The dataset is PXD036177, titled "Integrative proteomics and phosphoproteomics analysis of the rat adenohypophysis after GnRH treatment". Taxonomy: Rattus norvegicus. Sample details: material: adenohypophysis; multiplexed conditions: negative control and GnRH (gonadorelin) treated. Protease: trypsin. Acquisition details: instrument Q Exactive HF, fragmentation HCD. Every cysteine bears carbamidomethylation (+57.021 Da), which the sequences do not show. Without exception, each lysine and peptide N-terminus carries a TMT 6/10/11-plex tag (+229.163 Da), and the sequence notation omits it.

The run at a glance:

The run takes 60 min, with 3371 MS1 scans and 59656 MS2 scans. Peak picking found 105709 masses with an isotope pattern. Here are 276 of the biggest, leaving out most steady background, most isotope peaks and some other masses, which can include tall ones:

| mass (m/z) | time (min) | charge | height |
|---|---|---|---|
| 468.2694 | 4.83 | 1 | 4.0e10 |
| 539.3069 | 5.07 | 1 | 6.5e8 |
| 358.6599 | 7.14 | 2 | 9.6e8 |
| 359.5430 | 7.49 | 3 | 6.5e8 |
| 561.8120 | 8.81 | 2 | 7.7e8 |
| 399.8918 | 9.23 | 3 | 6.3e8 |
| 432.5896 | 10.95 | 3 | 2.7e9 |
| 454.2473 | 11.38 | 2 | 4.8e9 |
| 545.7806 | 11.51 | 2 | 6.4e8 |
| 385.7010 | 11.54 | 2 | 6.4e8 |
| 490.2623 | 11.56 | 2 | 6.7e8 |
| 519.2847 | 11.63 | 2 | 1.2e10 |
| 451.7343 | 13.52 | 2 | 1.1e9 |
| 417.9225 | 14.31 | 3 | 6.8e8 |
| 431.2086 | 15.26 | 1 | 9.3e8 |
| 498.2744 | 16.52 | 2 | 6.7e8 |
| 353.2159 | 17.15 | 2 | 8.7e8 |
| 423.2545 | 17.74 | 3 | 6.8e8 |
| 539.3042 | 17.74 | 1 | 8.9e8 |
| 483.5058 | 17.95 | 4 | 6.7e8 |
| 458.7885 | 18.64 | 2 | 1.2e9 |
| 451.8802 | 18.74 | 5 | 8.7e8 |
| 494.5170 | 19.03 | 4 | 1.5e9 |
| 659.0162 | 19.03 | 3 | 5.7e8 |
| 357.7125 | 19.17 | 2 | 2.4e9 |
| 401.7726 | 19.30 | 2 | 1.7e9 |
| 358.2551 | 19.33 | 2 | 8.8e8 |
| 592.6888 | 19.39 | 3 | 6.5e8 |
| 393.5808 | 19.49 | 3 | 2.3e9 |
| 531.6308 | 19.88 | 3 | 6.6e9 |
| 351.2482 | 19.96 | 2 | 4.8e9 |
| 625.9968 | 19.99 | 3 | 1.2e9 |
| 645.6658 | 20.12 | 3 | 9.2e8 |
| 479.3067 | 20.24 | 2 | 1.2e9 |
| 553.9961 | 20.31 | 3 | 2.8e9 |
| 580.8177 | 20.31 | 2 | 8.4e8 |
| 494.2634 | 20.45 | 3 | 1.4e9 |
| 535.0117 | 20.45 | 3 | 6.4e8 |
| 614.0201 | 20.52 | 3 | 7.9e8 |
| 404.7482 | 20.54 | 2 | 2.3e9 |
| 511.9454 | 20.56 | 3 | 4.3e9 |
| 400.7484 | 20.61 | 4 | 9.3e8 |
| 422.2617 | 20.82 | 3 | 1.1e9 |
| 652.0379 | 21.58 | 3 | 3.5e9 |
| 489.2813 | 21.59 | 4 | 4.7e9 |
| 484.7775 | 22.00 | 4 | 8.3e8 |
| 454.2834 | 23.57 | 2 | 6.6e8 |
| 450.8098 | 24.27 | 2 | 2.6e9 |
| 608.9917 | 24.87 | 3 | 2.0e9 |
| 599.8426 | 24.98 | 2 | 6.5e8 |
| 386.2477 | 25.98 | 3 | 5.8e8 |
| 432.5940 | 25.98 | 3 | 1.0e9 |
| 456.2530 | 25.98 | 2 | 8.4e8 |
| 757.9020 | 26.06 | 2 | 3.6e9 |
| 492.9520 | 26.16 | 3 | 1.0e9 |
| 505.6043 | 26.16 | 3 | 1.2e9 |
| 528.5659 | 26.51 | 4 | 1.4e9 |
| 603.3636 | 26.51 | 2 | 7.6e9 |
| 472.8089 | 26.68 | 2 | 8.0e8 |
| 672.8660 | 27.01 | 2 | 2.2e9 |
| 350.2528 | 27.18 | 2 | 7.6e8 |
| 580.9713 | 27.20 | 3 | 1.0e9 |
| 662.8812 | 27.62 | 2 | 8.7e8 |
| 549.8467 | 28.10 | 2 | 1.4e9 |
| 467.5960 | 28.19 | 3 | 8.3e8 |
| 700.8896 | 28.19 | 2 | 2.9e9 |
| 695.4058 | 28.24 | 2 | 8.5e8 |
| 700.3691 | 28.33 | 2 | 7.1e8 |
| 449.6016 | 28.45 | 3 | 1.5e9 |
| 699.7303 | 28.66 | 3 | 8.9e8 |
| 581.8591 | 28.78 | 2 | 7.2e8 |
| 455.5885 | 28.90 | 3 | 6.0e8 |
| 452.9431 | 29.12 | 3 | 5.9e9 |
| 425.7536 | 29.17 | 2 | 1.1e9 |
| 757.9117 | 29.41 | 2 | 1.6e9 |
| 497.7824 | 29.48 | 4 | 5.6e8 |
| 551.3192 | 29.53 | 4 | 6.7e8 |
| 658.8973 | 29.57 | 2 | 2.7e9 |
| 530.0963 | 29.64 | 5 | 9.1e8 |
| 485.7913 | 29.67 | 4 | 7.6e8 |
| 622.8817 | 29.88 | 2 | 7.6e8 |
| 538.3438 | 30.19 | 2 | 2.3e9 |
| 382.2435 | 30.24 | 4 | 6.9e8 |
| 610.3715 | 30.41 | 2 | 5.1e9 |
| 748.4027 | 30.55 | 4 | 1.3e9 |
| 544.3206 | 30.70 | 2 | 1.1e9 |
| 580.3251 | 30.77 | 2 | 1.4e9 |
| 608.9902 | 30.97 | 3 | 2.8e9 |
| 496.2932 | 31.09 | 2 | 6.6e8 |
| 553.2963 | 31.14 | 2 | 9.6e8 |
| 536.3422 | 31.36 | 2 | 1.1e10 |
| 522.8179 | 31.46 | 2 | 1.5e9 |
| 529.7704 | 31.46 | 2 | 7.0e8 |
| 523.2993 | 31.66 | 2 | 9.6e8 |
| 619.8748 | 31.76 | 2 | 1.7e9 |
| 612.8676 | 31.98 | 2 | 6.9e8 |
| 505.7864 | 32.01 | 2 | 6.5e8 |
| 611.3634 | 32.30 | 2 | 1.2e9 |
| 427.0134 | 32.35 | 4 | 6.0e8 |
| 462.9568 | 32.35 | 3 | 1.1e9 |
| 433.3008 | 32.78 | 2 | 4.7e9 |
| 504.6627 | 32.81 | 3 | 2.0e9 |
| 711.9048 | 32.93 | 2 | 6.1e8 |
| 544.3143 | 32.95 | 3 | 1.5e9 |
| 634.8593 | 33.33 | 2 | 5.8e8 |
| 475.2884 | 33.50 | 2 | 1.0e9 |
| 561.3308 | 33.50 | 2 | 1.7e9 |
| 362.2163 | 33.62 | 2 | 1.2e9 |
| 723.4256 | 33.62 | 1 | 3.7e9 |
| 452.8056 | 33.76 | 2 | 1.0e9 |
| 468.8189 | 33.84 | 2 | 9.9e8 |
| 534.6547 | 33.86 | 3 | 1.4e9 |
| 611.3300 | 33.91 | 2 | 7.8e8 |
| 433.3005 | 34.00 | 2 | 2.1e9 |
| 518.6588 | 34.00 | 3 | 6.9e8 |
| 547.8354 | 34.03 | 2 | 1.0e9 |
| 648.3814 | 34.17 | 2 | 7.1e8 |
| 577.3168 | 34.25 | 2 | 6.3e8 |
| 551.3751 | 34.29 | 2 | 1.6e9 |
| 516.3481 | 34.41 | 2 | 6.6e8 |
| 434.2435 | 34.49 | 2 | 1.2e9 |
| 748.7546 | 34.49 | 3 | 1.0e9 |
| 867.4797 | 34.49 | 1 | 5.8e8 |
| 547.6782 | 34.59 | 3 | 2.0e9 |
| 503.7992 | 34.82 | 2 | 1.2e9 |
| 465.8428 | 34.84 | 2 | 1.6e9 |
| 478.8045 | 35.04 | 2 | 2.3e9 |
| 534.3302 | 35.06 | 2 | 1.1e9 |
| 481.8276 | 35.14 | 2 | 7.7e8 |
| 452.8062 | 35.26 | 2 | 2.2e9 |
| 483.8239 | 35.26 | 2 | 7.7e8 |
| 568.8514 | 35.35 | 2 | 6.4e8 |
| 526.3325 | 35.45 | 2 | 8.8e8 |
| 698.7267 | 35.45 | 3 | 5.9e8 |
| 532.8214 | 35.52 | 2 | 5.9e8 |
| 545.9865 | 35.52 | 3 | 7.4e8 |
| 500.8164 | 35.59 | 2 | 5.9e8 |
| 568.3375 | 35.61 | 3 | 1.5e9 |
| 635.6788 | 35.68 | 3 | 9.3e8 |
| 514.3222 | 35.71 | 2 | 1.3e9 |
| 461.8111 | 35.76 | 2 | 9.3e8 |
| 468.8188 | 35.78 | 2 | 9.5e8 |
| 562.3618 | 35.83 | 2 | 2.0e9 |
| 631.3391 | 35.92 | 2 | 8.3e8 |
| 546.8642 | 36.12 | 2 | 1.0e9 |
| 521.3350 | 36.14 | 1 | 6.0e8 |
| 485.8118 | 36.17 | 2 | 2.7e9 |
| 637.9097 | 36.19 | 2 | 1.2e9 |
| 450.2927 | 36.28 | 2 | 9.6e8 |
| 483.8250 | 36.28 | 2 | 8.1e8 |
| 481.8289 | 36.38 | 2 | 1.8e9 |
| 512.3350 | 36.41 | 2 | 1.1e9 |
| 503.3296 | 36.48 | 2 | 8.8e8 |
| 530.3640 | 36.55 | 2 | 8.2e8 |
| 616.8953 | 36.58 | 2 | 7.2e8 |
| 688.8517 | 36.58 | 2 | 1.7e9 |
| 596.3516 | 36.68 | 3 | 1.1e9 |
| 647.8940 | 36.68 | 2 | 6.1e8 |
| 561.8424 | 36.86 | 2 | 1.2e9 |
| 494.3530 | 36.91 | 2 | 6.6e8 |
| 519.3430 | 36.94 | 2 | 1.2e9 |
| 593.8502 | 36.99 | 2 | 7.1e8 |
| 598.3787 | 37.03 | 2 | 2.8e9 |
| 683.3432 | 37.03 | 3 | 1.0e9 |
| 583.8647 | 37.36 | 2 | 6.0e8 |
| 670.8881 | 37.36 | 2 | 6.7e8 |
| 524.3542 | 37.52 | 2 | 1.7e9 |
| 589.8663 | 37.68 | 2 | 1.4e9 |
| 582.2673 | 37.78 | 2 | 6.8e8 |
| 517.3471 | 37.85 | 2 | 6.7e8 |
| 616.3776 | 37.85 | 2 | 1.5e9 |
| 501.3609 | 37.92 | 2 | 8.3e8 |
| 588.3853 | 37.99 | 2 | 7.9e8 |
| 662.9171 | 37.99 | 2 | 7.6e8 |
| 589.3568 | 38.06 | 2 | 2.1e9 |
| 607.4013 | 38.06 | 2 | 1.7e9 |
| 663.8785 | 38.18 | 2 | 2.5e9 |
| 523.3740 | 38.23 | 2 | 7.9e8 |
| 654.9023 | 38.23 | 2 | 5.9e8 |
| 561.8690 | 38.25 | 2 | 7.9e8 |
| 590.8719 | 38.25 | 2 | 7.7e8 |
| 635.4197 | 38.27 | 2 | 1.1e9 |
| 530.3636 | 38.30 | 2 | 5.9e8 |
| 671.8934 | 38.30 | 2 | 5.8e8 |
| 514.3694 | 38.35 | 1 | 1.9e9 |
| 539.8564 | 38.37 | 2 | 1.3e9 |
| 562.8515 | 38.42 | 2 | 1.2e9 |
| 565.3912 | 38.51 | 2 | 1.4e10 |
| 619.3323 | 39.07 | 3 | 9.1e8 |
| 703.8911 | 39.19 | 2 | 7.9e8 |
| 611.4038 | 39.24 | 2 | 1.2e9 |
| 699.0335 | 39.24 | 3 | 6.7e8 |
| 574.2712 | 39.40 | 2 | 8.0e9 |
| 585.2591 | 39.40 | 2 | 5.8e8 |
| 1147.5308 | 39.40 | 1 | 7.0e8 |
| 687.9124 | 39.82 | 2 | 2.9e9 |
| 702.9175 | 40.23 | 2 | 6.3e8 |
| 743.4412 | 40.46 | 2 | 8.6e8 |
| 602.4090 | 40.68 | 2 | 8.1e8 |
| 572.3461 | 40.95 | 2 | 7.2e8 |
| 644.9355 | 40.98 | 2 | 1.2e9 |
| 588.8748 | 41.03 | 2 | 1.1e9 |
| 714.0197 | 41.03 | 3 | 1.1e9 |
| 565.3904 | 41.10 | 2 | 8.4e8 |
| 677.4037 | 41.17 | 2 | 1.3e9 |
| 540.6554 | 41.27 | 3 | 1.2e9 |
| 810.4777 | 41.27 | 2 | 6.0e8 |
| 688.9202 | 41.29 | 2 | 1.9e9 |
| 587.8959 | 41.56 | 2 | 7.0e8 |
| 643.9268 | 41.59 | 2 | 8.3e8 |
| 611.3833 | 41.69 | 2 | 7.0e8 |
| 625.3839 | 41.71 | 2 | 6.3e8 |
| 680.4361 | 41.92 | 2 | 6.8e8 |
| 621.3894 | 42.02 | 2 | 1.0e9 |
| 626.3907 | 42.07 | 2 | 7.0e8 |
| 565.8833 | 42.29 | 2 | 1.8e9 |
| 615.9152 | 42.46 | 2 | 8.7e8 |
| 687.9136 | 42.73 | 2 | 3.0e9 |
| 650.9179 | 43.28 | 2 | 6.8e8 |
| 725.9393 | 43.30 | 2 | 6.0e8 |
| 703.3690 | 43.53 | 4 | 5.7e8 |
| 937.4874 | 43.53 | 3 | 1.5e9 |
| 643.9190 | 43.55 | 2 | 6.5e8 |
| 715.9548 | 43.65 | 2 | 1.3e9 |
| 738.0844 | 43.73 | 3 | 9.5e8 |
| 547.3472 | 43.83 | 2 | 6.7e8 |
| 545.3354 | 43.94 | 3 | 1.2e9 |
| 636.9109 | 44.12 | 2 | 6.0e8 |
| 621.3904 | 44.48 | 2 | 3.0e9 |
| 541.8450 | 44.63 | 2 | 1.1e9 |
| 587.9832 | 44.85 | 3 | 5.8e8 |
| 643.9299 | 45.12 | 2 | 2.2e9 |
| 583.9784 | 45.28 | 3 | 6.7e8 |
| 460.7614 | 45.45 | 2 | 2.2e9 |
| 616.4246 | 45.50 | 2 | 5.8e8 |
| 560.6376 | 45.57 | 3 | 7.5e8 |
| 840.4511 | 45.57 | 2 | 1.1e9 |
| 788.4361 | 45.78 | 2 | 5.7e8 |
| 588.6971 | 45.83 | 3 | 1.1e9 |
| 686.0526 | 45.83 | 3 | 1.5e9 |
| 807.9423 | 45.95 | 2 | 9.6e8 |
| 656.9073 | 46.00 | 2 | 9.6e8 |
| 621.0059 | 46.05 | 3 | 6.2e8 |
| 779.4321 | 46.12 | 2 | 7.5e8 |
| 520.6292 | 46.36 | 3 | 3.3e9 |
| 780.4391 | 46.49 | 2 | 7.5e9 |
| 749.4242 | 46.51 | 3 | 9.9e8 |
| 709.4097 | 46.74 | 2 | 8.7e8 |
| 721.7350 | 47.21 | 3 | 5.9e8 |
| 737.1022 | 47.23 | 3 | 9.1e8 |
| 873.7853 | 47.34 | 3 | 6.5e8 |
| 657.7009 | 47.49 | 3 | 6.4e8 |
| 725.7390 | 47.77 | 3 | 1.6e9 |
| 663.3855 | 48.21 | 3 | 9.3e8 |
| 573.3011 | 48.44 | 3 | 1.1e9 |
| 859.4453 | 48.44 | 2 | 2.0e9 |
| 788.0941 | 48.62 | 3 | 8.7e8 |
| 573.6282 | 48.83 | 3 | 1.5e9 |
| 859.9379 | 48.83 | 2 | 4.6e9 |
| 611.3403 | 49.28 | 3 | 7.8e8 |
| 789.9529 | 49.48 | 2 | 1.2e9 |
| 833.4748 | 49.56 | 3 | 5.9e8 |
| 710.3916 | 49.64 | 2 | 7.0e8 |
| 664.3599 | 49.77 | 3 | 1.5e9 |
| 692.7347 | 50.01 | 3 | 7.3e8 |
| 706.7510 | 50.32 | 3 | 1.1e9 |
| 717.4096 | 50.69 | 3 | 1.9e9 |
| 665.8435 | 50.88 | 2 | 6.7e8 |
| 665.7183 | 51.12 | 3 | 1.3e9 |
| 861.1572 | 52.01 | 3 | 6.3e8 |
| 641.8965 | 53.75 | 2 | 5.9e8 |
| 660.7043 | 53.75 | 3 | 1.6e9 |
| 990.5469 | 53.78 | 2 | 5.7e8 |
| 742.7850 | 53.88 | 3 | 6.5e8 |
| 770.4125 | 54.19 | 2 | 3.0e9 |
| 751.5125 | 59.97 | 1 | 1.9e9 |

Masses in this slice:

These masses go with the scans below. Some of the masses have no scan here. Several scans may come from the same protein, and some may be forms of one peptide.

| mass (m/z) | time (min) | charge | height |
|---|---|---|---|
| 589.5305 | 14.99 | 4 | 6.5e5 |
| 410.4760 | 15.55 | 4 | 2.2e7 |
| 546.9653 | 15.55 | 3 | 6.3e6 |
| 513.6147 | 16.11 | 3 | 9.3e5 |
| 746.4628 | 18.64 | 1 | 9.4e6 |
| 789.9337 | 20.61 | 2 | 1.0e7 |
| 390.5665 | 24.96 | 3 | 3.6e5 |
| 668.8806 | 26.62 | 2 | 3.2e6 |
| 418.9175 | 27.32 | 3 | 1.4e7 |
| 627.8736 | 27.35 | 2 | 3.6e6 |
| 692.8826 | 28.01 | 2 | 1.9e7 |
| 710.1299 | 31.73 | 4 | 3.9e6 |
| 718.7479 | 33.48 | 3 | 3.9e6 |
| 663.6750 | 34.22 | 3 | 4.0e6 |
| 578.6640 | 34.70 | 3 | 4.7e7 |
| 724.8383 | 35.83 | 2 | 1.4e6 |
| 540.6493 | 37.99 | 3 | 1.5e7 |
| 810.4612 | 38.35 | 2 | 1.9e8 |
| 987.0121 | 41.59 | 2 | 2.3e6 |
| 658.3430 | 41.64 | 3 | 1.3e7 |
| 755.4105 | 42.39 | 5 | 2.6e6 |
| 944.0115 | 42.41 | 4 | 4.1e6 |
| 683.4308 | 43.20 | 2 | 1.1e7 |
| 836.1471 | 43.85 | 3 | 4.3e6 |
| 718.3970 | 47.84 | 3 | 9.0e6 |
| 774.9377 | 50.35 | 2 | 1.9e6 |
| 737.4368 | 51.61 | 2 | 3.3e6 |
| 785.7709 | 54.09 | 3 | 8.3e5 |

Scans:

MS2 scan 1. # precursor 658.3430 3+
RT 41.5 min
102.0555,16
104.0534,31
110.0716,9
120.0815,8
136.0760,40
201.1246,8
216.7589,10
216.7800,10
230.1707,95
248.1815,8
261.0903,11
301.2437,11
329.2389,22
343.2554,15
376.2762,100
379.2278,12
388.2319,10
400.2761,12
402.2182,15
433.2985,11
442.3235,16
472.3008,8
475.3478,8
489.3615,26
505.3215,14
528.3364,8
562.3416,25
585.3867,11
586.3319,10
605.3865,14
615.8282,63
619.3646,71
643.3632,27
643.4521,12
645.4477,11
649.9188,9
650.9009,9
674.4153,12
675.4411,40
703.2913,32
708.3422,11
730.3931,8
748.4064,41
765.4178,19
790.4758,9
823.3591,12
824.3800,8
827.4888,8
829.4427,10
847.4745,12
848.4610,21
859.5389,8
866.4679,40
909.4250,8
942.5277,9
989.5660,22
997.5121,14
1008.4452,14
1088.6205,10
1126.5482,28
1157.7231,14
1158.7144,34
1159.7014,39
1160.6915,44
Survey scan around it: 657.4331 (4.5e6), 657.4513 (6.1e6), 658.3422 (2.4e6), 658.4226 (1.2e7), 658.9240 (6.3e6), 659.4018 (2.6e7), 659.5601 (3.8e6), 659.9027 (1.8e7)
Rank 1: IVYCTMEVEGGEK
Estimated confidence: high
Other possibilities: none
Protein: Calcium-dependent secretion activator 1 (Cadps, Q62717)
Ions assigned: y1 (376.2762); y2 (505.3215); y3 (562.3416); y4 (619.3646); y5 (748.4064); y6 (847.4745); b1 (343.2554); b2 (442.3235); b3 (605.3865); b4 (765.4178); b5 (866.4679); b6 (997.5121); b7 (1126.5482); y5-H2O (730.3931); b5-H2O (848.4610); E immonium (102.0555); M immonium (104.0534); Y immonium (136.0760); whole tag (230.1707)

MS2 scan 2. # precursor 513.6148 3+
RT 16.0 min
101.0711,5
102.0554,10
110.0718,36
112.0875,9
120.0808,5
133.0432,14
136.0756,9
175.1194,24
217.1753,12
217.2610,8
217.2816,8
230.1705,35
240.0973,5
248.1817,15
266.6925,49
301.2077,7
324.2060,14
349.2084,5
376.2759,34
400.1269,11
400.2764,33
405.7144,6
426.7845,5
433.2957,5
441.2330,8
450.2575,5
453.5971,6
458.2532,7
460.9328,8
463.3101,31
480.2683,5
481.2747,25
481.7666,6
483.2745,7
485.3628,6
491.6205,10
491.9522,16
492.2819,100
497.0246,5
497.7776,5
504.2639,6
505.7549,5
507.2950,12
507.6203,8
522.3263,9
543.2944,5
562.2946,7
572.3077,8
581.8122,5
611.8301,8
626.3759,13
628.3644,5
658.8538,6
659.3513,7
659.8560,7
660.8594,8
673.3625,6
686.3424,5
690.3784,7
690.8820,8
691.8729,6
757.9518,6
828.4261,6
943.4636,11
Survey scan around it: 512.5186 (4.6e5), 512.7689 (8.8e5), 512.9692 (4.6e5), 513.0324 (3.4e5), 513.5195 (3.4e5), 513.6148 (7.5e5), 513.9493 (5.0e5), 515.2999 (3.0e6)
Rank 1: M(+15.99)GLTEDDKR
Estimated confidence: very low
Other possibilities: none
Protein: Vav guanine nucleotide exchange factor 2 (Vav2, A0ABK0LN59), if the peptide is right
Ions assigned: y1 (175.1194); y2++ (266.6925); y3++ (324.2060); y8++ (581.8122); b6-CH4SO (828.4261); b7-CH4SO (943.4636); a1 (349.2084); prec-CH4SO+++ (492.2819); E immonium (102.0554); R-NH3 immonium (112.0875); whole tag (230.1705)

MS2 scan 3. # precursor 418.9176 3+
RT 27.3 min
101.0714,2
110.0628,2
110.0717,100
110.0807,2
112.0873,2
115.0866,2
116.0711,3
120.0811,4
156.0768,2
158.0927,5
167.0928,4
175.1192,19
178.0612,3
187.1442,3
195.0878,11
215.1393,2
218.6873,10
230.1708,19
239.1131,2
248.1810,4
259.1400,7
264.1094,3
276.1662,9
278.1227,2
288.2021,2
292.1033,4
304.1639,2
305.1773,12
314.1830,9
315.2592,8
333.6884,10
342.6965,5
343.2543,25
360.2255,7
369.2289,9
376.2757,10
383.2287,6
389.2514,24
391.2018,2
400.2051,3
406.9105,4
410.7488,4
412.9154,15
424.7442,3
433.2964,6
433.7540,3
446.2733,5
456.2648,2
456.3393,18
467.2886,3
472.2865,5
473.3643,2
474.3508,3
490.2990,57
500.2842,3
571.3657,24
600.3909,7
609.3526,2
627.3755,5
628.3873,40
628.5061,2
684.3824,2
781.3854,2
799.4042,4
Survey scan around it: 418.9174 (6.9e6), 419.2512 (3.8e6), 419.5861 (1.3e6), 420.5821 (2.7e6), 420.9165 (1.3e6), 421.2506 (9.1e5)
Rank 1: ILN(+0.98)GHTLTR
Estimated confidence: high
Other possibilities: none
Protein: Mitochondrial proton/calcium exchanger protein (Letm1, Q5XIN6)
Ions assigned: y1 (175.1192); y2 (276.1662); y3 (389.2514); y4 (490.2990); y5++ (314.1830); y6 (684.3824); y6++ (342.6965); y7 (799.4042); y7++ (400.2051); b1 (343.2543); b2 (456.3393); b3 (571.3657); b4 (628.3873); b5++ (383.2287); b6++ (433.7540); y1-NH3 (158.0927); y2-NH3 (259.1400); y4-H2O (472.2865); y5-H2O (609.3526); y5-H2O++ (305.1773); y6-H2O++ (333.6884); y7-H2O++ (391.2018); b6-H2O++ (424.7442); a1 (315.2592); a4 (600.3909); prec-H2O+++ (412.9154); internal-GH-CO (167.0928); internal-TL-CO (187.1442); internal-GH (195.0878); internal-TL (215.1393); internal-HT (239.1131); H immonium (110.0717); R-NH3 immonium (112.0873); whole tag (230.1708)

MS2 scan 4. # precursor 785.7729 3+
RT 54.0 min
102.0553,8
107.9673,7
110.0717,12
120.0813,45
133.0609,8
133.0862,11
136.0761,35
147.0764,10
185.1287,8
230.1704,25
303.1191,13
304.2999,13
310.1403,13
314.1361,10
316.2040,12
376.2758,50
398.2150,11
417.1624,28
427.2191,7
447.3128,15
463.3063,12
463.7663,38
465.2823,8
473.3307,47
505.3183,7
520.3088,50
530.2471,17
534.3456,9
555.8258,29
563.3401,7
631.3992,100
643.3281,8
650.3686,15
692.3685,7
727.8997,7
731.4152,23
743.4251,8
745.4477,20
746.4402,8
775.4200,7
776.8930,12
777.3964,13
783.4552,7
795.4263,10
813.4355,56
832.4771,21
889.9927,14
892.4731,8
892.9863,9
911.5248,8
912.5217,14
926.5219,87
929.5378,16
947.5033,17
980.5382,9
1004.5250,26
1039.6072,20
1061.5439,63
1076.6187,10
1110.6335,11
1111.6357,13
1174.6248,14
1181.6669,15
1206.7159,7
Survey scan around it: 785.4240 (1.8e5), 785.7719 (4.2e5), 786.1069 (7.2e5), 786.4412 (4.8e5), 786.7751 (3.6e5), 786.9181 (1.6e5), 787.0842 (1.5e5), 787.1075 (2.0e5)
Rank 1: YVASYLLAALGGN(+0.98)SNPSAK
Estimated confidence: high
Other possibilities: none
Protein: Large ribosomal subunit protein P2 (Rplp2, P02401)
Ions assigned: y1 (376.2758); y2 (447.3128); y3 (534.3456); y4 (631.3992); y4++ (316.2040); y5 (745.4477); y6 (832.4771); y7 (947.5033); y8 (1004.5250); y9 (1061.5439); y10 (1174.6248); b3 (563.3401); b4 (650.3686); b5 (813.4355); b6 (926.5219); b7 (1039.6072); b8 (1110.6335); b9 (1181.6669); b5-H2O (795.4263); internal-LA (185.1287); Y immonium (136.0761); whole tag (230.1704); b8 isotope (1111.6357)

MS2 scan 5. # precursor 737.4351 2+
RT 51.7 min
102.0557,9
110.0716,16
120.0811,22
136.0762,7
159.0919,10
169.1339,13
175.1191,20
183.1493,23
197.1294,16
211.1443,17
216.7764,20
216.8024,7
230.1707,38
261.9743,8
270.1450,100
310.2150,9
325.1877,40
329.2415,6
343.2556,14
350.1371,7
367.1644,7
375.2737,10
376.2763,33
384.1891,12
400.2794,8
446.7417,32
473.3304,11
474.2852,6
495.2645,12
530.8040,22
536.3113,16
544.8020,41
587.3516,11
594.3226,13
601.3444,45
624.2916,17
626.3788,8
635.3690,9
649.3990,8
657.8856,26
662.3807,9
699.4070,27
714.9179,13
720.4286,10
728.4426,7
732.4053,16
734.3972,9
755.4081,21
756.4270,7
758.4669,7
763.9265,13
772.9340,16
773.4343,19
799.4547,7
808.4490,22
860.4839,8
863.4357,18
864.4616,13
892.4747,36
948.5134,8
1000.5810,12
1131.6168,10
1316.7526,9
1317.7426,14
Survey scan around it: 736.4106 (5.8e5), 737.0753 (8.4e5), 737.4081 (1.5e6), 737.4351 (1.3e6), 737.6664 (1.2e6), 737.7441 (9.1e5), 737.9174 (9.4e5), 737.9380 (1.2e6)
Rank 1: LSQSLLELWR
Estimated confidence: fairly high
Other possibilities: none
Protein: ATP-dependent RNA helicase DHX30 (Dhx30, Q5BJS0)
Ions assigned: y1 (175.1191); y3 (474.2852); y9 (1131.6168); b1 (343.2556); b5 (758.4669); b7 (1000.5810); prec-H2O++ (728.4426); E immonium (102.0557); W immonium (159.0919); whole tag (230.1707)

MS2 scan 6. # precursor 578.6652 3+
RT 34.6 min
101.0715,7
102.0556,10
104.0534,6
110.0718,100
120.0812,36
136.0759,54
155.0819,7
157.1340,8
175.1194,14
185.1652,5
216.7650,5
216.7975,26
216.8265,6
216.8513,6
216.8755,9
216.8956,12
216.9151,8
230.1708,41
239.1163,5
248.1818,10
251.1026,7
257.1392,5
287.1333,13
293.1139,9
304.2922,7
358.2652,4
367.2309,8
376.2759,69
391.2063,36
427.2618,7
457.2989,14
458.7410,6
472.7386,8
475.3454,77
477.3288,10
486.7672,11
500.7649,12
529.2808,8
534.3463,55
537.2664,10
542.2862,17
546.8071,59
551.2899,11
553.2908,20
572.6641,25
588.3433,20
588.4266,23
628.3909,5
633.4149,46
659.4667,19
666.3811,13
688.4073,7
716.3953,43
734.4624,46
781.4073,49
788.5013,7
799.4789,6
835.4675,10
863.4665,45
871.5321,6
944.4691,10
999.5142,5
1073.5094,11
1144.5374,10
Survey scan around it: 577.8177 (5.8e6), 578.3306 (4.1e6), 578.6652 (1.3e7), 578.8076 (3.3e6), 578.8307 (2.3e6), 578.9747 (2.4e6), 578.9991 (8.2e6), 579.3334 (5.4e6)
Rank 1: NLMQFHTVGTK
Estimated confidence: high
Other possibilities: none
Protein: ATP-dependent RNA helicase DHX30 (Dhx30, Q5BJS0)
Ions assigned: y1 (376.2759); y2 (477.3288); y3 (534.3463); y4 (633.4149); y5 (734.4624); b2 (457.2989); b3 (588.3433); b4 (716.3953); b5 (863.4665); b6++ (500.7649); b7++ (551.2899); y1-H2O (358.2652); y6-H2O++ (427.2618); b7-H2O++ (542.2862); a4 (688.4073); a5 (835.4675); prec-H2O+++ (572.6641); internal-HT (239.1163); Q immonium (101.0715); M immonium (104.0534); H immonium (110.0718); F immonium (120.0812); whole tag (230.1708)
Likely co-fragmented peptide: HGEIDYEAIVK [z=3] - y2 (475.3454); b3 (553.2908); y3 (588.4266); y4 (659.4667); b4 (666.3811); b5 (781.4073); b6 (944.4691); b7 (1073.5094)

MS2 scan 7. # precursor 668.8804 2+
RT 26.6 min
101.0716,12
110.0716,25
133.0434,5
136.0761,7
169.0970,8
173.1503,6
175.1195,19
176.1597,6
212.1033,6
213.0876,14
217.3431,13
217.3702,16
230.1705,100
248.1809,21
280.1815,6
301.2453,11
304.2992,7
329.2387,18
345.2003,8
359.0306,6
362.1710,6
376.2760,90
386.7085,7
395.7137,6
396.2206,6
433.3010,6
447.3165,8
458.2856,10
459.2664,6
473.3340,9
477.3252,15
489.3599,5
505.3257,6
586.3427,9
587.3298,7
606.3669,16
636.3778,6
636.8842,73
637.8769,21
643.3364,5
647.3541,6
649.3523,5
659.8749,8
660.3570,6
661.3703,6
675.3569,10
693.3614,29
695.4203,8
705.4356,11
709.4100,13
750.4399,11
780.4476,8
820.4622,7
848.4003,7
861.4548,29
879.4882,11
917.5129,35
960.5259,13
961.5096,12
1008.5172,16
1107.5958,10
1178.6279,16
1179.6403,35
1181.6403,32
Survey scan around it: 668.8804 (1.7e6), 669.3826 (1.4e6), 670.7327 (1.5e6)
Rank 1: VEECTLK
Estimated confidence: high
Other possibilities: none
Protein: Vav guanine nucleotide exchange factor 2 (Vav2, A0ABK0LN59)
Ions assigned: y1 (376.2760); y2 (489.3599); y4 (750.4399); y5 (879.4882); y6 (1008.5172); b1 (329.2387); b2 (458.2856); b3 (587.3298); b5 (848.4003); y5-H2O (861.4548); a1 (301.2453); prec-H2O++ (659.8749); prec-NH3++ (660.3570); C(cam) immonium (133.0434); whole tag (230.1705)

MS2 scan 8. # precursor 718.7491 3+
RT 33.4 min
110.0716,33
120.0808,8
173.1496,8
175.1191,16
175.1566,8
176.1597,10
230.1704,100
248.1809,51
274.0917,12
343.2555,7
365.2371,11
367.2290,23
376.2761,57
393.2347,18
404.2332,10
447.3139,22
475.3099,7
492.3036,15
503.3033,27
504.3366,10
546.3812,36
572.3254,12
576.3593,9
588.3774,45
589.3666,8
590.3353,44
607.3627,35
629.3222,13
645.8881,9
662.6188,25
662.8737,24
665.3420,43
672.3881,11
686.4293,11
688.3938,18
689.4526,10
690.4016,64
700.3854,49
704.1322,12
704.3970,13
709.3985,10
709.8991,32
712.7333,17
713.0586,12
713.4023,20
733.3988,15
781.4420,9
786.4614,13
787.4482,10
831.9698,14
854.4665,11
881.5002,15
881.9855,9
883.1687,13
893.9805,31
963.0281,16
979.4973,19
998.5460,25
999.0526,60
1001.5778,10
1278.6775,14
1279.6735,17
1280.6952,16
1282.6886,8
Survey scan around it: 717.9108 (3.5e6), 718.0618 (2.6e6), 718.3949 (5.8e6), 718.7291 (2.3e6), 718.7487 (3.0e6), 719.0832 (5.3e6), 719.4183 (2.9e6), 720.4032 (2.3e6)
Rank 1: YVTAAEDKELEAK
Estimated confidence: high
Other possibilities: none
Protein: F-box DNA helicase 1 (Fbh1, A6JLR6)
Ions assigned: y1 (376.2761); y2 (447.3139); y3 (576.3593); y6++ (588.3774); y7++ (645.8881); y10++ (781.4420); y11++ (831.9698); y12++ (881.5002); b1 (393.2347); b2 (492.3036); b7 (979.4973); b9++ (733.3988); b11++ (854.4665); a1 (365.2371); whole tag (230.1704)

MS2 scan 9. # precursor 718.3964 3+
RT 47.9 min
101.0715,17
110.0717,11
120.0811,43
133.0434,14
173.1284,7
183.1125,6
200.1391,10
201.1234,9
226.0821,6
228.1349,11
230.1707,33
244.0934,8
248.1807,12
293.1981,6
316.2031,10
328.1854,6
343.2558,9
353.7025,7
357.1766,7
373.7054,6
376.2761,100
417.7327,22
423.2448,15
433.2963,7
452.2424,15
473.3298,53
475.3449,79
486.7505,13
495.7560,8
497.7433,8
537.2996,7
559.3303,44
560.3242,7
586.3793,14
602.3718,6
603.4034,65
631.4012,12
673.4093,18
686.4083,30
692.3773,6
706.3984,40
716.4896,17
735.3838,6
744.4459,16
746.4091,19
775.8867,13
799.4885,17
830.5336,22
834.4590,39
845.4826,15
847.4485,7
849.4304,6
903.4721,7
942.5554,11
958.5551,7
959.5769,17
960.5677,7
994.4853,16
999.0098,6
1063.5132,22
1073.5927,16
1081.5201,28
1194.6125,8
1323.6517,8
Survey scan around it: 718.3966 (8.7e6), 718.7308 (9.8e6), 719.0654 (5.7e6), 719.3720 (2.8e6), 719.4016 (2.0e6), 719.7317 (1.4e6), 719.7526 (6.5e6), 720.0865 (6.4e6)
Rank 1: ISEFQCSIENLQVK
Estimated confidence: high
Other possibilities: none
Protein: Vav guanine nucleotide exchange factor 2 (Vav2, A0ABK0LN59)
Ions assigned: y1 (376.2761); y2 (475.3449); y3 (603.4034); y4 (716.4896); y5 (830.5336); y6 (959.5769); b1 (343.2558); b3 (559.3303); b4 (706.3984); b5 (834.4590); b6 (994.4853); b7 (1081.5201); b8 (1194.6125); b9 (1323.6517); y3-NH3 (586.3793); y6-NH3 (942.5554); b7-H2O (1063.5132); internal-SI-CO (173.1284); internal-SI-H2O (183.1125); internal-NL-CO (200.1391); internal-SI (201.1234); internal-EN-H2O (226.0821); internal-NL (228.1349); internal-EN (244.0934); internal-IEN (357.1766); Q immonium (101.0715); F immonium (120.0811); C(cam) immonium (133.0434); whole tag (230.1707)

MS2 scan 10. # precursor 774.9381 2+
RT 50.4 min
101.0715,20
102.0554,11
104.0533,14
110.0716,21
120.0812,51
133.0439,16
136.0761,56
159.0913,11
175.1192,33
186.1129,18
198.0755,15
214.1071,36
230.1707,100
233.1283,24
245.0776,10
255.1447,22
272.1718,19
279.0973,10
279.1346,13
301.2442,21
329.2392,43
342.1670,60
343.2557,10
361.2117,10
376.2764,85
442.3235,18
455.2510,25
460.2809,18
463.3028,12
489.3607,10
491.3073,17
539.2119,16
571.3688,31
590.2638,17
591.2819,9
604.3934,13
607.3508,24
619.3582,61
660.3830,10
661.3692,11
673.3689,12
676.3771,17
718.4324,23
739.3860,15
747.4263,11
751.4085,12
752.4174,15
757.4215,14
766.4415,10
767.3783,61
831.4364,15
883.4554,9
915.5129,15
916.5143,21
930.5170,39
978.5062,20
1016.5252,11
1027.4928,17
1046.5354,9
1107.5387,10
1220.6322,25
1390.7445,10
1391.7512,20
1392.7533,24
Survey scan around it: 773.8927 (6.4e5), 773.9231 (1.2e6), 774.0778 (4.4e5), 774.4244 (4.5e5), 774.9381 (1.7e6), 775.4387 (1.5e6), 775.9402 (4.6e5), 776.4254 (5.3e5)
Rank 1: VLEFPDFTVPR
Estimated confidence: high
Other possibilities: none
Protein: Proline rich 14-like (Prr14l, M0RAJ5)
Ions assigned: y1 (175.1192); y2 (272.1718); y5 (619.3582); y7 (831.4364); y8 (978.5062); y9 (1107.5387); y10 (1220.6322); b1 (329.2392); b2 (442.3235); b3 (571.3688); b4 (718.4324); b6 (930.5170); y2-NH3 (255.1447); a1 (301.2442); E immonium (102.0554); F immonium (120.0812); whole tag (230.1707)

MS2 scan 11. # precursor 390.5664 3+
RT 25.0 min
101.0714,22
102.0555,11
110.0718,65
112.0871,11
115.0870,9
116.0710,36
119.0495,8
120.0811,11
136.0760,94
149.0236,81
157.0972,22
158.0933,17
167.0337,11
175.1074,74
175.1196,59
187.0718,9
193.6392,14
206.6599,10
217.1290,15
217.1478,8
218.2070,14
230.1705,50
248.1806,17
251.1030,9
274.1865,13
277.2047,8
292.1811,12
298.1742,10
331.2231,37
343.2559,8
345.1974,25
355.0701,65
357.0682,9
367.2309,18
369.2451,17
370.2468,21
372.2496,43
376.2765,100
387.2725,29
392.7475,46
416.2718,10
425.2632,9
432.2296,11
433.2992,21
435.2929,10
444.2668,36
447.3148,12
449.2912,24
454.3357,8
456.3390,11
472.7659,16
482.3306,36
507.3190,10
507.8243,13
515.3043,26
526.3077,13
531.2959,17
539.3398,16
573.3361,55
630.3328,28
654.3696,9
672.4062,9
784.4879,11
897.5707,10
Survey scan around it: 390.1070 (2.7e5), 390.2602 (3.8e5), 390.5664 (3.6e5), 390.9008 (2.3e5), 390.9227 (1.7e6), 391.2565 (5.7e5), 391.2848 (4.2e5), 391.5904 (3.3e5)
Rank 1: DSVLTHLR
Estimated confidence: fairly high
Other possibilities: none
Protein: ATP binding cassette subfamily G member 1 (Abcg1, A0A0G2K987)
Ions assigned: y1 (175.1196); y3 (425.2632); y4 (526.3077); b1 (345.1974); b2 (432.2296); b3 (531.2959); y1-NH3 (158.0933); H immonium (110.0718); R-NH3 immonium (112.0871); whole tag (230.1705)

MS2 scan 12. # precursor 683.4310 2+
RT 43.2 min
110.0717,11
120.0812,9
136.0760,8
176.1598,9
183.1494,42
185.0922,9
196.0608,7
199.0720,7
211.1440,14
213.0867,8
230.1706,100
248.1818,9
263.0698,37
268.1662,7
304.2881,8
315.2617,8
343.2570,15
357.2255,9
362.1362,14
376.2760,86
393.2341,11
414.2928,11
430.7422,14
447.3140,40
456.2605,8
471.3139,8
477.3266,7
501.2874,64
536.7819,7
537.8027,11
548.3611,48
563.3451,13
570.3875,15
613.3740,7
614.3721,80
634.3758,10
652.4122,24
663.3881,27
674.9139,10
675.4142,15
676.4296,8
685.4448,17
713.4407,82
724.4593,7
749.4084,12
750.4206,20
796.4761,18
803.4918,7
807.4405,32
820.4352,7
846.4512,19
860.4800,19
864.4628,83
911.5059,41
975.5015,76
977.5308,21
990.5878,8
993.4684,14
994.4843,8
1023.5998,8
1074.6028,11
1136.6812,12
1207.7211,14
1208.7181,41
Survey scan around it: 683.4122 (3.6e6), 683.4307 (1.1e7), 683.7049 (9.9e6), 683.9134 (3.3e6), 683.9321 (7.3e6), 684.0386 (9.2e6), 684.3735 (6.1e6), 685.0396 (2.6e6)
Rank 1: LAGVSGYLK
Estimated confidence: high
Other possibilities: none
Protein: Carbohydrate sulfotransferase 11 (Chst11, P69478)
Ions assigned: y1 (376.2760); y3 (652.4122); y5 (796.4761); y8 (1023.5998); b1 (343.2570); b2 (414.2928); b3 (471.3139); b4 (570.3875); b8 (990.5878); a1 (315.2617); prec-NH3++ (674.9139); Y immonium (136.0760); whole tag (230.1706); prec-NH3++ isotope (675.4142)
Likely co-fragmented peptide: GVDIVM(+15.99)DPLGGSDTAK [z=3] - y2 (447.3140); b3 (501.2874); y3 (548.3611); b4 (614.3721); y4 (663.3881); b5 (713.4407); y5 (750.4206); y6 (807.4405); b6 (860.4800); y7 (864.4628); b7 (975.5015); y9 (1074.6028)

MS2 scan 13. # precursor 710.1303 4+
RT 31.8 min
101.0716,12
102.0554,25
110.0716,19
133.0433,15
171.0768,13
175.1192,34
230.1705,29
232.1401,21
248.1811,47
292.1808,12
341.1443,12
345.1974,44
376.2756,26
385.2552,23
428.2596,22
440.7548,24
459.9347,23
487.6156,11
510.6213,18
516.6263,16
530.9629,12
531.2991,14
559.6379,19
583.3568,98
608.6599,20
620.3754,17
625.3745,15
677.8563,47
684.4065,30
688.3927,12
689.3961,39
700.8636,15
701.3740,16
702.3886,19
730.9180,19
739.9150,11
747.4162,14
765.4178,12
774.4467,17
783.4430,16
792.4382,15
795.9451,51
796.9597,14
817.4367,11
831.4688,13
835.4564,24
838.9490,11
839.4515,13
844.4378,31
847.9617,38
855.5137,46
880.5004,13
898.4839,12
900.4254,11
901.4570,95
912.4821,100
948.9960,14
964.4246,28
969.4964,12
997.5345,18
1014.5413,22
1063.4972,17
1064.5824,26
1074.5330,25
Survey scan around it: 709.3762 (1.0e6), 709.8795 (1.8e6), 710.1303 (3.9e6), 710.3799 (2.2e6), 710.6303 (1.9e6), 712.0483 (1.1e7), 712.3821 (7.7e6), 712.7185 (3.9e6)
Rank 1: YNLSQPNEAPPLAVHDEAEKR with an M+1 precursor
Estimated confidence: very low
Other possibilities: YNLSQPN(+0.98)EAPPLAVHDEAEKR (very low)
The 1 Da shift has two readings: isotope or deamidation.
Protein: Regulatory factor X1 (Rfx1, D3ZQ82), if the peptide is right
Ions assigned for the first candidate: y1 (175.1192); y11++ (747.4162); y12++ (795.9451); y12+++ (530.9629); y13++ (831.4688); b5 (835.4564); b5-H2O (817.4367); Q immonium (101.0716); E immonium (102.0554); H immonium (110.0716); whole tag (230.1705); y12+++ isotope (531.2991)

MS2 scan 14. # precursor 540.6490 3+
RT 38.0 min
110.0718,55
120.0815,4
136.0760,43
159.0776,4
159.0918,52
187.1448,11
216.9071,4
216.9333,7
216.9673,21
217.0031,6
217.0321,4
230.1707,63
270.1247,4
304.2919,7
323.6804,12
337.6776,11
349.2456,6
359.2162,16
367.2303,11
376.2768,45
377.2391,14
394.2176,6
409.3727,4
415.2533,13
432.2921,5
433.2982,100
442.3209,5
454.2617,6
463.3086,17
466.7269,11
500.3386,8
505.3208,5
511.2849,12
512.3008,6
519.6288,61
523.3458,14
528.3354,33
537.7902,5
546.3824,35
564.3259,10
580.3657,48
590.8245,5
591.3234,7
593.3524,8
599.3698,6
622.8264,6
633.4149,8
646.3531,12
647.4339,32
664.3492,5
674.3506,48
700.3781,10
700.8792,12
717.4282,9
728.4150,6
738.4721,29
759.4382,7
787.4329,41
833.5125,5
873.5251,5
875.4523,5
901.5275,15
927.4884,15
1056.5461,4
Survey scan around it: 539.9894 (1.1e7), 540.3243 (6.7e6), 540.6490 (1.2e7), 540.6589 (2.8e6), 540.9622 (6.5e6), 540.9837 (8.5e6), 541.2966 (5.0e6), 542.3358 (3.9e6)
Rank 1: HSGYLWTIGK
Estimated confidence: high
Other possibilities: none
Protein: Calcium-dependent secretion activator 1 (Cadps, Q62717)
Ions assigned: y1 (376.2768); y2 (433.2982); y3 (546.3824); y4 (647.4339); y5 (833.5125); b1 (367.2303); b2 (454.2617); b3 (511.2849); b4 (674.3506); b4++ (337.6776); b5 (787.4329); b5++ (394.2176); b7++ (537.7902); b7-H2O (1056.5461); a4 (646.3531); a5 (759.4382); H immonium (110.0718); Y immonium (136.0760); W immonium (159.0918); whole tag (230.1707)

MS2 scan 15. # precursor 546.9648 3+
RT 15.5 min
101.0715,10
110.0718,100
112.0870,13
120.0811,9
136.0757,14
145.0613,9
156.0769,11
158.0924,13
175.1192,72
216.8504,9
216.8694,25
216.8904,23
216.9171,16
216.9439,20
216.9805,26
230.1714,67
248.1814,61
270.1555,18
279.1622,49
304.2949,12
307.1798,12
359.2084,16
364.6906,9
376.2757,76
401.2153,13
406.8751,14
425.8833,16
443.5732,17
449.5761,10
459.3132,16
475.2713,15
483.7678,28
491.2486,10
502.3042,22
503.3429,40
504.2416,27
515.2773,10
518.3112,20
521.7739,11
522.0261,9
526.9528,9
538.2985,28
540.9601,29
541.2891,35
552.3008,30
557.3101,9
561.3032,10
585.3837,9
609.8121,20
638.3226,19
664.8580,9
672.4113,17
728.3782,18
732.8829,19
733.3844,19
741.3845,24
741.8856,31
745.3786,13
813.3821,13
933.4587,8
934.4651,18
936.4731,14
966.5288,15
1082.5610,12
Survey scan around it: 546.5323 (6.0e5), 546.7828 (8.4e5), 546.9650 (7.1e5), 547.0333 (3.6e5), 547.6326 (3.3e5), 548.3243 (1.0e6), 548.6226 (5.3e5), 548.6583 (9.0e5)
Rank 1: ELLSHSADRPER
Estimated confidence: high
Other possibilities: none
Protein: Vav guanine nucleotide exchange factor 2 (Vav2, A0ABK0LN59)
Ions assigned: y1 (175.1192); y3 (401.2153); y4 (557.3101); y4++ (279.1622); b1 (359.2084); b3 (585.3837); b4 (672.4113); b8 (1082.5610); b11++ (732.8829); y1-NH3 (158.0924); y4-H2O++ (270.1555); y7-NH3 (813.3821); b7-H2O++ (475.2713); prec-H2O+++ (540.9601); prec-NH3+++ (541.2891); H immonium (110.0718); R-NH3 immonium (112.0870); whole tag (230.1714); b11++ isotope (733.3844)

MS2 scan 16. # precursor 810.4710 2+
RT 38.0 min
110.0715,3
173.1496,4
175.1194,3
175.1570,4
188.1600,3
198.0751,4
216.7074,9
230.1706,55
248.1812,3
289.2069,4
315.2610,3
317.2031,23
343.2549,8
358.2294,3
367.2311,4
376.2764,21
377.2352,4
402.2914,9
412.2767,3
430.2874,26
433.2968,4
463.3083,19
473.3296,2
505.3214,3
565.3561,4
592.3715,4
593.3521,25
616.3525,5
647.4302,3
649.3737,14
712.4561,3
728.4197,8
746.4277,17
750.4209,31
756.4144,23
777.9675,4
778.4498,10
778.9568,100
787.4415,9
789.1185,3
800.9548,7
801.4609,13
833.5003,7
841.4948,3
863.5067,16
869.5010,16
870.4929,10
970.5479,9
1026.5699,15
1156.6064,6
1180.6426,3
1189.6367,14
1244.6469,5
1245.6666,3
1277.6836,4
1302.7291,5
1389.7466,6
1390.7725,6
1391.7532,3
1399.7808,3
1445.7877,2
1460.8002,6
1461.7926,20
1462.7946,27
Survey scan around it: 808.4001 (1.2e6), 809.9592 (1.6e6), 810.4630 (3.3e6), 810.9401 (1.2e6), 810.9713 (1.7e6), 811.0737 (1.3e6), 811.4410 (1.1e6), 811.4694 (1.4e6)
Same neutral mass as scan 14, at another charge and at about the same time. Shared peaks include that scan's b1, b5, y1, y2, y4 and y5.
Rank 1: HSGYLWTIGK
Estimated confidence: fairly high
Other possibilities: none
Protein: Calcium-dependent secretion activator 1 (Cadps, Q62717)
Ions assigned: y1 (376.2764); y2 (433.2968); y4 (647.4302); y5 (833.5003); b1 (367.2311); b5 (787.4415); b9 (1244.6469); prec-H2O++ (801.4609); H immonium (110.0715); whole tag (230.1706)
Likely co-fragmented peptide: SIYYITGESK [z=2] - b2 (430.2874); y2 (463.3083); b3 (593.3521); y4 (649.3737); y5 (750.4209); b4 (756.4144); y6 (863.5067); b5 (869.5010); b6 (970.5479); y7 (1026.5699); b8 (1156.6064); y8 (1189.6367)

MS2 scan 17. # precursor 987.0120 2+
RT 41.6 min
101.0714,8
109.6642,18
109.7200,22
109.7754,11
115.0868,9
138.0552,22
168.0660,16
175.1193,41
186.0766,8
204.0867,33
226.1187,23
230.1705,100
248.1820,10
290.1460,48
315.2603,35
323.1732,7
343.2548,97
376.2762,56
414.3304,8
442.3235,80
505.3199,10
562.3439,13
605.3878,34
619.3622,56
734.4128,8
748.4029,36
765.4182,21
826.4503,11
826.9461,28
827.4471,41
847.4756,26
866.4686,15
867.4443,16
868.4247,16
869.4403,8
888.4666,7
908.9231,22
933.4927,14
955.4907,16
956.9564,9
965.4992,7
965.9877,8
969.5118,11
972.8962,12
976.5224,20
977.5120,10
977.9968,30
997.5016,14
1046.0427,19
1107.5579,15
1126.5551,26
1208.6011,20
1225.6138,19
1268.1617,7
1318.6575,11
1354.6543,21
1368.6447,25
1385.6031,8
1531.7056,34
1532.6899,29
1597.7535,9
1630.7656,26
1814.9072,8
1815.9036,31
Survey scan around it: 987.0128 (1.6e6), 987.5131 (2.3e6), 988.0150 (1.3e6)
Same neutral mass as scan 1, in a different charge state and at about the same time. The peaks in common include that scan's b6, b7, y1, y2, y3, y4, y5 and y6.
Rank 1: IVYCTMEVEGGEK
Estimated confidence: high
Other possibilities: none
Protein: Calcium-dependent secretion activator 1 (Cadps, Q62717)
Ions assigned: y1 (376.2762); y2 (505.3199); y3 (562.3439); y4 (619.3622); y5 (748.4029); y6 (847.4756); y7 (976.5224); y8 (1107.5579); y9 (1208.6011); y10 (1368.6447); y11 (1531.7056); y12 (1630.7656); b1 (343.2548); b2 (442.3235); b3 (605.3878); b4 (765.4182); b5 (866.4686); b6 (997.5016); b7 (1126.5551); b8 (1225.6138); b9 (1354.6543); b12 (1597.7535); a1 (315.2603); a2 (414.3304); a6 (969.5118); prec-H2O++ (977.9968); whole tag (230.1705)

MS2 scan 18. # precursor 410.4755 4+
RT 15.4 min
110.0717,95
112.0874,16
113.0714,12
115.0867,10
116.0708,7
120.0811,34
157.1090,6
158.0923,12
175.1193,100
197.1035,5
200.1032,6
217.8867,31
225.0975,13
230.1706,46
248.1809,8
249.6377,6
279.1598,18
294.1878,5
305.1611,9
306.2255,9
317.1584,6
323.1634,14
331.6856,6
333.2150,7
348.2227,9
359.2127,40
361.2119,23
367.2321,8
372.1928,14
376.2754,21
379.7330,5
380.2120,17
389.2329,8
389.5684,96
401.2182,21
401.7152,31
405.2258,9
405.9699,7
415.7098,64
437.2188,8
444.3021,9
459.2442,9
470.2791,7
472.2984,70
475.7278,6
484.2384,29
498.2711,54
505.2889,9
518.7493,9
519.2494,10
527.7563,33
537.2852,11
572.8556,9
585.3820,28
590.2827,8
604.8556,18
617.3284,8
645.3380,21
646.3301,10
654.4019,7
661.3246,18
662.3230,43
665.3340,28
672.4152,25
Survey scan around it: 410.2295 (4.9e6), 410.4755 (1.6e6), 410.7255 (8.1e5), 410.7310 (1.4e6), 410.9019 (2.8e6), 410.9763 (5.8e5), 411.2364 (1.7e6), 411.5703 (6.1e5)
The same neutral mass as scan 15, in a different charge state and at about the same time. Recurring here: scan 15's b1, b3, b4, y1, y3 and y4++.
Rank 1: ELLSHSADRPER
Estimated confidence: high
Other possibilities: none
Protein: Vav guanine nucleotide exchange factor 2 (Vav2, A0ABK0LN59)
Ions assigned: y1 (175.1193); y3 (401.2182); y4++ (279.1598); y6++ (372.1928); y7++ (415.7098); y8++ (484.2384); y8+++ (323.1634); y9++ (527.7563); b1 (359.2127); b2 (472.2984); b3 (585.3820); b4 (672.4152); y1-H2O (157.1090); y1-NH3 (158.0923); y8-NH3++ (475.7278); y9-H2O++ (518.7493); y9-NH3++ (519.2494); b4-H2O (654.4019); a2 (444.3021); prec-H2O++++ (405.9699); internal-SH-CO (197.1035); internal-SH (225.0975); H immonium (110.0717); R-NH3 immonium (112.0874); whole tag (230.1706)

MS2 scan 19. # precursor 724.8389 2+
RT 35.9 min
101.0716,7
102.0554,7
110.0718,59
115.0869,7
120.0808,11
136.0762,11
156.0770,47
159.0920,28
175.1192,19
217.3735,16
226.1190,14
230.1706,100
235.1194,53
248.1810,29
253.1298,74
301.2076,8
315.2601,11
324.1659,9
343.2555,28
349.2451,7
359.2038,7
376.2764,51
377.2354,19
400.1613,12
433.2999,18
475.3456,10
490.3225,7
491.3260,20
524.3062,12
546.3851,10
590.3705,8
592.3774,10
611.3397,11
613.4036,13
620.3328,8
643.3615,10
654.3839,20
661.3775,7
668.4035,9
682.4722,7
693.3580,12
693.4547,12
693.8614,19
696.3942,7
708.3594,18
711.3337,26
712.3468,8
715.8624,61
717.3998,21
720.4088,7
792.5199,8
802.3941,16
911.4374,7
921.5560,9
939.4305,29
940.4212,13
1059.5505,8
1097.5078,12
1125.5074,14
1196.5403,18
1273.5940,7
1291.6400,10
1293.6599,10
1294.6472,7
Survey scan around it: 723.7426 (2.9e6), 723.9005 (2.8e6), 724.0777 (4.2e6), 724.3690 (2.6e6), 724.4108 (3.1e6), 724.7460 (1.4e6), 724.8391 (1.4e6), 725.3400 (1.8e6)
Rank 1: AYSCPMWAPH
Estimated confidence: high
Other possibilities: none
Protein: ubiquitinyl hydrolase 1 (Otud4, A0ABK0LA32)
Ions assigned: y1 (156.0770); y2 (253.1298); y3 (324.1659); b1 (301.2076); b4 (711.3337); b6 (939.4305); b7 (1125.5074); b8 (1196.5403); y2-H2O (235.1194); a6 (911.4374); a7 (1097.5078); H immonium (110.0718); Y immonium (136.0762); W immonium (159.0920); whole tag (230.1706)

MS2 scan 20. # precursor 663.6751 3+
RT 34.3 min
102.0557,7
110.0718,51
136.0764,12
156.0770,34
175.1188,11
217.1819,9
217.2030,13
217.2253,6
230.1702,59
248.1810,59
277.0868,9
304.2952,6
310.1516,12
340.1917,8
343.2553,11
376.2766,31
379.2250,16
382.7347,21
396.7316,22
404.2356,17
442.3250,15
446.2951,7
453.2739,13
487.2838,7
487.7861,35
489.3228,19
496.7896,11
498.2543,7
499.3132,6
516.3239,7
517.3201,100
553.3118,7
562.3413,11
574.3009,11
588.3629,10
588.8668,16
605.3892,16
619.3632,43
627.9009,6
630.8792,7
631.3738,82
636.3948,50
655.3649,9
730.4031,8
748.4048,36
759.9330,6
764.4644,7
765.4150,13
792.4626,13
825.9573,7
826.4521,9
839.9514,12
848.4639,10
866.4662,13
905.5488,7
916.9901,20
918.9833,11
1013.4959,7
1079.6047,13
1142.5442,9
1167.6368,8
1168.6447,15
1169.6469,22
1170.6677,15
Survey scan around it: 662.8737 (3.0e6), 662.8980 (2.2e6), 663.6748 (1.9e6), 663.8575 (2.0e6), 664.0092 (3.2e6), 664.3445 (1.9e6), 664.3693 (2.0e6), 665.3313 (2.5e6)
Against scan 17, the neutral mass is about 15.99 Da heavier. The peaks in common include that scan's b2, b3, b4, b5, y1, y3, y4 and y5. Shifted by that mass: scan 17's b6 to 1013.4959, b7 to 1142.5442.
Rank 1: IVYCTM(+15.99)EVEGGEK
Estimated confidence: high
Other possibilities: none
Protein: Calcium-dependent secretion activator 1 (Cadps, Q62717)
Ions assigned: y1 (376.2766); y3 (562.3413); y4 (619.3632); y5 (748.4048); b1 (343.2553); b2 (442.3250); b3 (605.3892); b4 (765.4150); b5 (866.4662); b6 (1013.4959); b7 (1142.5442); b5-H2O (848.4639); E immonium (102.0557); Y immonium (136.0764); whole tag (230.1702)

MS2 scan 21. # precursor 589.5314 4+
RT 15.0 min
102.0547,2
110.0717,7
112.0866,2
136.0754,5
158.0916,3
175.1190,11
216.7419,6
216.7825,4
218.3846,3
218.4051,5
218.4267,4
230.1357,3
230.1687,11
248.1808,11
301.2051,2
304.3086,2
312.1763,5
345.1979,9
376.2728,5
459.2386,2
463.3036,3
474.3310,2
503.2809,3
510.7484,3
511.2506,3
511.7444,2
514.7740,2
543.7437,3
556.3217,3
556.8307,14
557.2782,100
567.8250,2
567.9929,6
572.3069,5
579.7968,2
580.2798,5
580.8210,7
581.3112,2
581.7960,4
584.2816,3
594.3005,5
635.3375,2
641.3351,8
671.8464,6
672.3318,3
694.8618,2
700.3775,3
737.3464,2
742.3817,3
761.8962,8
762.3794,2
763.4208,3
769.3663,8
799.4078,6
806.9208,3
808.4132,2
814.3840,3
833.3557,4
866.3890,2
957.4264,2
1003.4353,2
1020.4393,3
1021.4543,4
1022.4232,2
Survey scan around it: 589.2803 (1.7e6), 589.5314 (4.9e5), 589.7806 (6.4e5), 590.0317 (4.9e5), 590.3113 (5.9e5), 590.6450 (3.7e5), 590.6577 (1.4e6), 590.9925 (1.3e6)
Rank 1: LCSM(+15.99)EM(+15.99)GQEHQYHSK
Estimated confidence: fairly high
Other possibilities: none
Protein: Calcium-dependent secretion activator 1 (Cadps, Q62717)
Ions assigned: y1 (376.2728); y2 (463.3036); y4 (763.4208); y6++ (514.7740); b2 (503.2809); b4 (737.3464); b5 (866.3890); b3-H2O (572.3069); E immonium (102.0547); H immonium (110.0717); Y immonium (136.0754); whole tag (230.1687)

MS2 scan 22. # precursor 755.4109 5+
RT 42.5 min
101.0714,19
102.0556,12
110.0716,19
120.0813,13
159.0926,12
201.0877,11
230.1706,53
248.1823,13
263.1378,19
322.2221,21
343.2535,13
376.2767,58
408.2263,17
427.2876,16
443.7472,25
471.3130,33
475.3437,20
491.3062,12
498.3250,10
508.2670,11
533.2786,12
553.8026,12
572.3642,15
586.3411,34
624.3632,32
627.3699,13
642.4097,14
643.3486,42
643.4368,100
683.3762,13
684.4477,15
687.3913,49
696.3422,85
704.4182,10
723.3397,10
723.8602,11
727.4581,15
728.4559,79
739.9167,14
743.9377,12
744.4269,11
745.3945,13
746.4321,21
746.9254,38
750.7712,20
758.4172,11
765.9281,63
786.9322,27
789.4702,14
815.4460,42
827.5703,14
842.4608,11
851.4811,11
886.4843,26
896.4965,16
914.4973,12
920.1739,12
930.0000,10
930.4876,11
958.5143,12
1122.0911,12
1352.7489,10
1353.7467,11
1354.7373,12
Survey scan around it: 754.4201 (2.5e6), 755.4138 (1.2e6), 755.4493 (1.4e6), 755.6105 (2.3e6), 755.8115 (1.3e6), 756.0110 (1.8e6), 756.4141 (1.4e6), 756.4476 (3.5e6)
Rank 1: LQTDQAEASKPTWGTQGDFSTTHALPAVK
Estimated confidence: high
Other possibilities: none
Protein: Calcium-dependent secretion activator 1 (Cadps, Q62717)
Ions assigned: y1 (376.2767); y2 (475.3437); y4 (643.4368); y4++ (322.2221); y6 (827.5703); y10++ (627.3699); y12++ (758.4172); y13++ (786.9322); y16++ (930.0000); y19++ (1122.0911); y21+++ (896.4965); y22+++ (920.1739); b1 (343.2535); b2 (471.3130); b3 (572.3642); b4 (687.3913); b5 (815.4460); b6 (886.4843); b10++ (765.9281); y14-NH3++ (842.4608); internal-AE (201.0877); Q immonium (101.0714); E immonium (102.0556); H immonium (110.0716); F immonium (120.0813); W immonium (159.0926); whole tag (230.1706)

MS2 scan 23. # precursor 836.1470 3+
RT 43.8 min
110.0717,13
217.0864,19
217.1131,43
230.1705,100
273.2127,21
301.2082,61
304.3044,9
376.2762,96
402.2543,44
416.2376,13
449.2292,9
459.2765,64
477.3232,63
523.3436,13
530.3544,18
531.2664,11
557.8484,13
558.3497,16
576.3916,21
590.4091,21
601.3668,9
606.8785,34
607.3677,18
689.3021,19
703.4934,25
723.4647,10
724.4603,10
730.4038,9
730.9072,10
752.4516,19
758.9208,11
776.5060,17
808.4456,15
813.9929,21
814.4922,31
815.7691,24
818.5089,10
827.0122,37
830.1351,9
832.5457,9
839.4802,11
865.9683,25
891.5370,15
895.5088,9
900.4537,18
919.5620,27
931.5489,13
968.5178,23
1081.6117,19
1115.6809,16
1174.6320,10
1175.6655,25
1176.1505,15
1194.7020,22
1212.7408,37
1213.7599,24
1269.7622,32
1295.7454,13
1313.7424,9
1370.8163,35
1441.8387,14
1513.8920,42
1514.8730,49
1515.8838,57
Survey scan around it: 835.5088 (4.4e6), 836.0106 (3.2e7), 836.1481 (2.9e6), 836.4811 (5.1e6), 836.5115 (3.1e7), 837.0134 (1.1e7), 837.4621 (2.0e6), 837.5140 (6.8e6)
Rank 1: ADDKLISEEGVDSLTVK
Estimated confidence: fairly high
Other possibilities: none
Protein: Mitochondrial proton/calcium exchanger protein (Letm1, Q5XIN6)
Ions assigned: y1 (376.2762); y3 (576.3916); y5 (776.5060); y6 (891.5370); b1 (301.2082); b2 (416.2376); b3 (531.2664); b6++ (557.8484); b7++ (601.3668); b9++ (730.4038); b10++ (758.9208); b11++ (808.4456); b12++ (865.9683); b8-NH3 (1313.7424); a1 (273.2127); prec-H2O+++ (830.1351); whole tag (230.1705); b6++ isotope (558.3497); b9++ isotope (730.9072)

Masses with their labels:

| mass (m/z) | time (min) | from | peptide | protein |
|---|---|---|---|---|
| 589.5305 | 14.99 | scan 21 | LCSM(+15.99)EM(+15.99)GQEHQYHSK | Cadps |
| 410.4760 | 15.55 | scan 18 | ELLSHSADRPER | Vav2 |
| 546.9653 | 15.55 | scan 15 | ELLSHSADRPER | Vav2 |
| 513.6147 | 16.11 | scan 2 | M(+15.99)GLTEDDKR (only a guess) | Vav2, if the peptide is right |
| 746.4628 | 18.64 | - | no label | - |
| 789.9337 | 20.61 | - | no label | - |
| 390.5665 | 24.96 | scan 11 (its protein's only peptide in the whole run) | DSVLTHLR | Abcg1 (rests on one peptide) |
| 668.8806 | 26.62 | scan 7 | VEECTLK | Vav2 |
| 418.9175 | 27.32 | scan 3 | ILN(+0.98)GHTLTR | Letm1 |
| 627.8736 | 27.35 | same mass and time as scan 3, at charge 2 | ILN(+0.98)GHTLTR | Letm1 |
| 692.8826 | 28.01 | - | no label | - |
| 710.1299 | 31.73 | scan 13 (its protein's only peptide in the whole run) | YNLSQPNEAPPLAVHDEAEKR with an M+1 precursor (only a guess) | Rfx1, if the peptide is right (rests on one peptide) |
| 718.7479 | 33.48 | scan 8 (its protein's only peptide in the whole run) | YVTAAEDKELEAK | Fbh1 (rests on one peptide) |
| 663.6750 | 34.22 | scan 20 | IVYCTM(+15.99)EVEGGEK | Cadps |
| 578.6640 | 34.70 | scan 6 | NLMQFHTVGTK | Dhx30 |
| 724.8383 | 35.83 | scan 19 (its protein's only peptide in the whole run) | AYSCPMWAPH | Otud4 (rests on one peptide) |
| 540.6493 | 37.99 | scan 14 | HSGYLWTIGK | Cadps |
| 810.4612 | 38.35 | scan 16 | HSGYLWTIGK | Cadps |
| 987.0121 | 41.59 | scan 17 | IVYCTMEVEGGEK | Cadps |
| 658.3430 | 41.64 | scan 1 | IVYCTMEVEGGEK | Cadps |
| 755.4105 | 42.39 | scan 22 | LQTDQAEASKPTWGTQGDFSTTHALPAVK | Cadps |
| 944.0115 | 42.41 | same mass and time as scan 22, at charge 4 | LQTDQAEASKPTWGTQGDFSTTHALPAVK | Cadps |
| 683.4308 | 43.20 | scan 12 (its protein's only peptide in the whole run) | LAGVSGYLK | Chst11 (rests on one peptide) |
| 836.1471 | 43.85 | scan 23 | ADDKLISEEGVDSLTVK | Letm1 |
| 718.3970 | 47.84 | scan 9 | ISEFQCSIENLQVK | Vav2 |
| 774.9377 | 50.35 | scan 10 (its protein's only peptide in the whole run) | VLEFPDFTVPR | Prr14l (rests on one peptide) |
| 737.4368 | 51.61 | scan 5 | LSQSLLELWR | Dhx30 |
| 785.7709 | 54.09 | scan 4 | YVASYLLAALGGN(+0.98)SNPSAK | Rplp2 |

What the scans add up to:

- Scans 1, 14, 16, 17, 20, 21 and 22: 4 peptides of Calcium-dependent secretion activator 1 (Cadps, Q62717). These scans cover residues 416-457, 522-531 and 1087-1101 of its 1289 residues.
- Scans 3 and 23: 2 peptides of Mitochondrial proton/calcium exchanger protein (Letm1, Q5XIN6). These scans cover residues 184-192 and 356-372 of its 739 residues.
- Scans 5 and 6: 2 peptides of ATP-dependent RNA helicase DHX30 (Dhx30, Q5BJS0). These scans cover residues 264-274 and 413-422 of its 1194 residues.
- Scans 7, 9, 15 and 18: 3 peptides of Vav guanine nucleotide exchange factor 2 (Vav2, A0ABK0LN59). These scans cover residues 311-317, 345-356 and 386-399 of its 878 residues. Scan 2 may belong here too.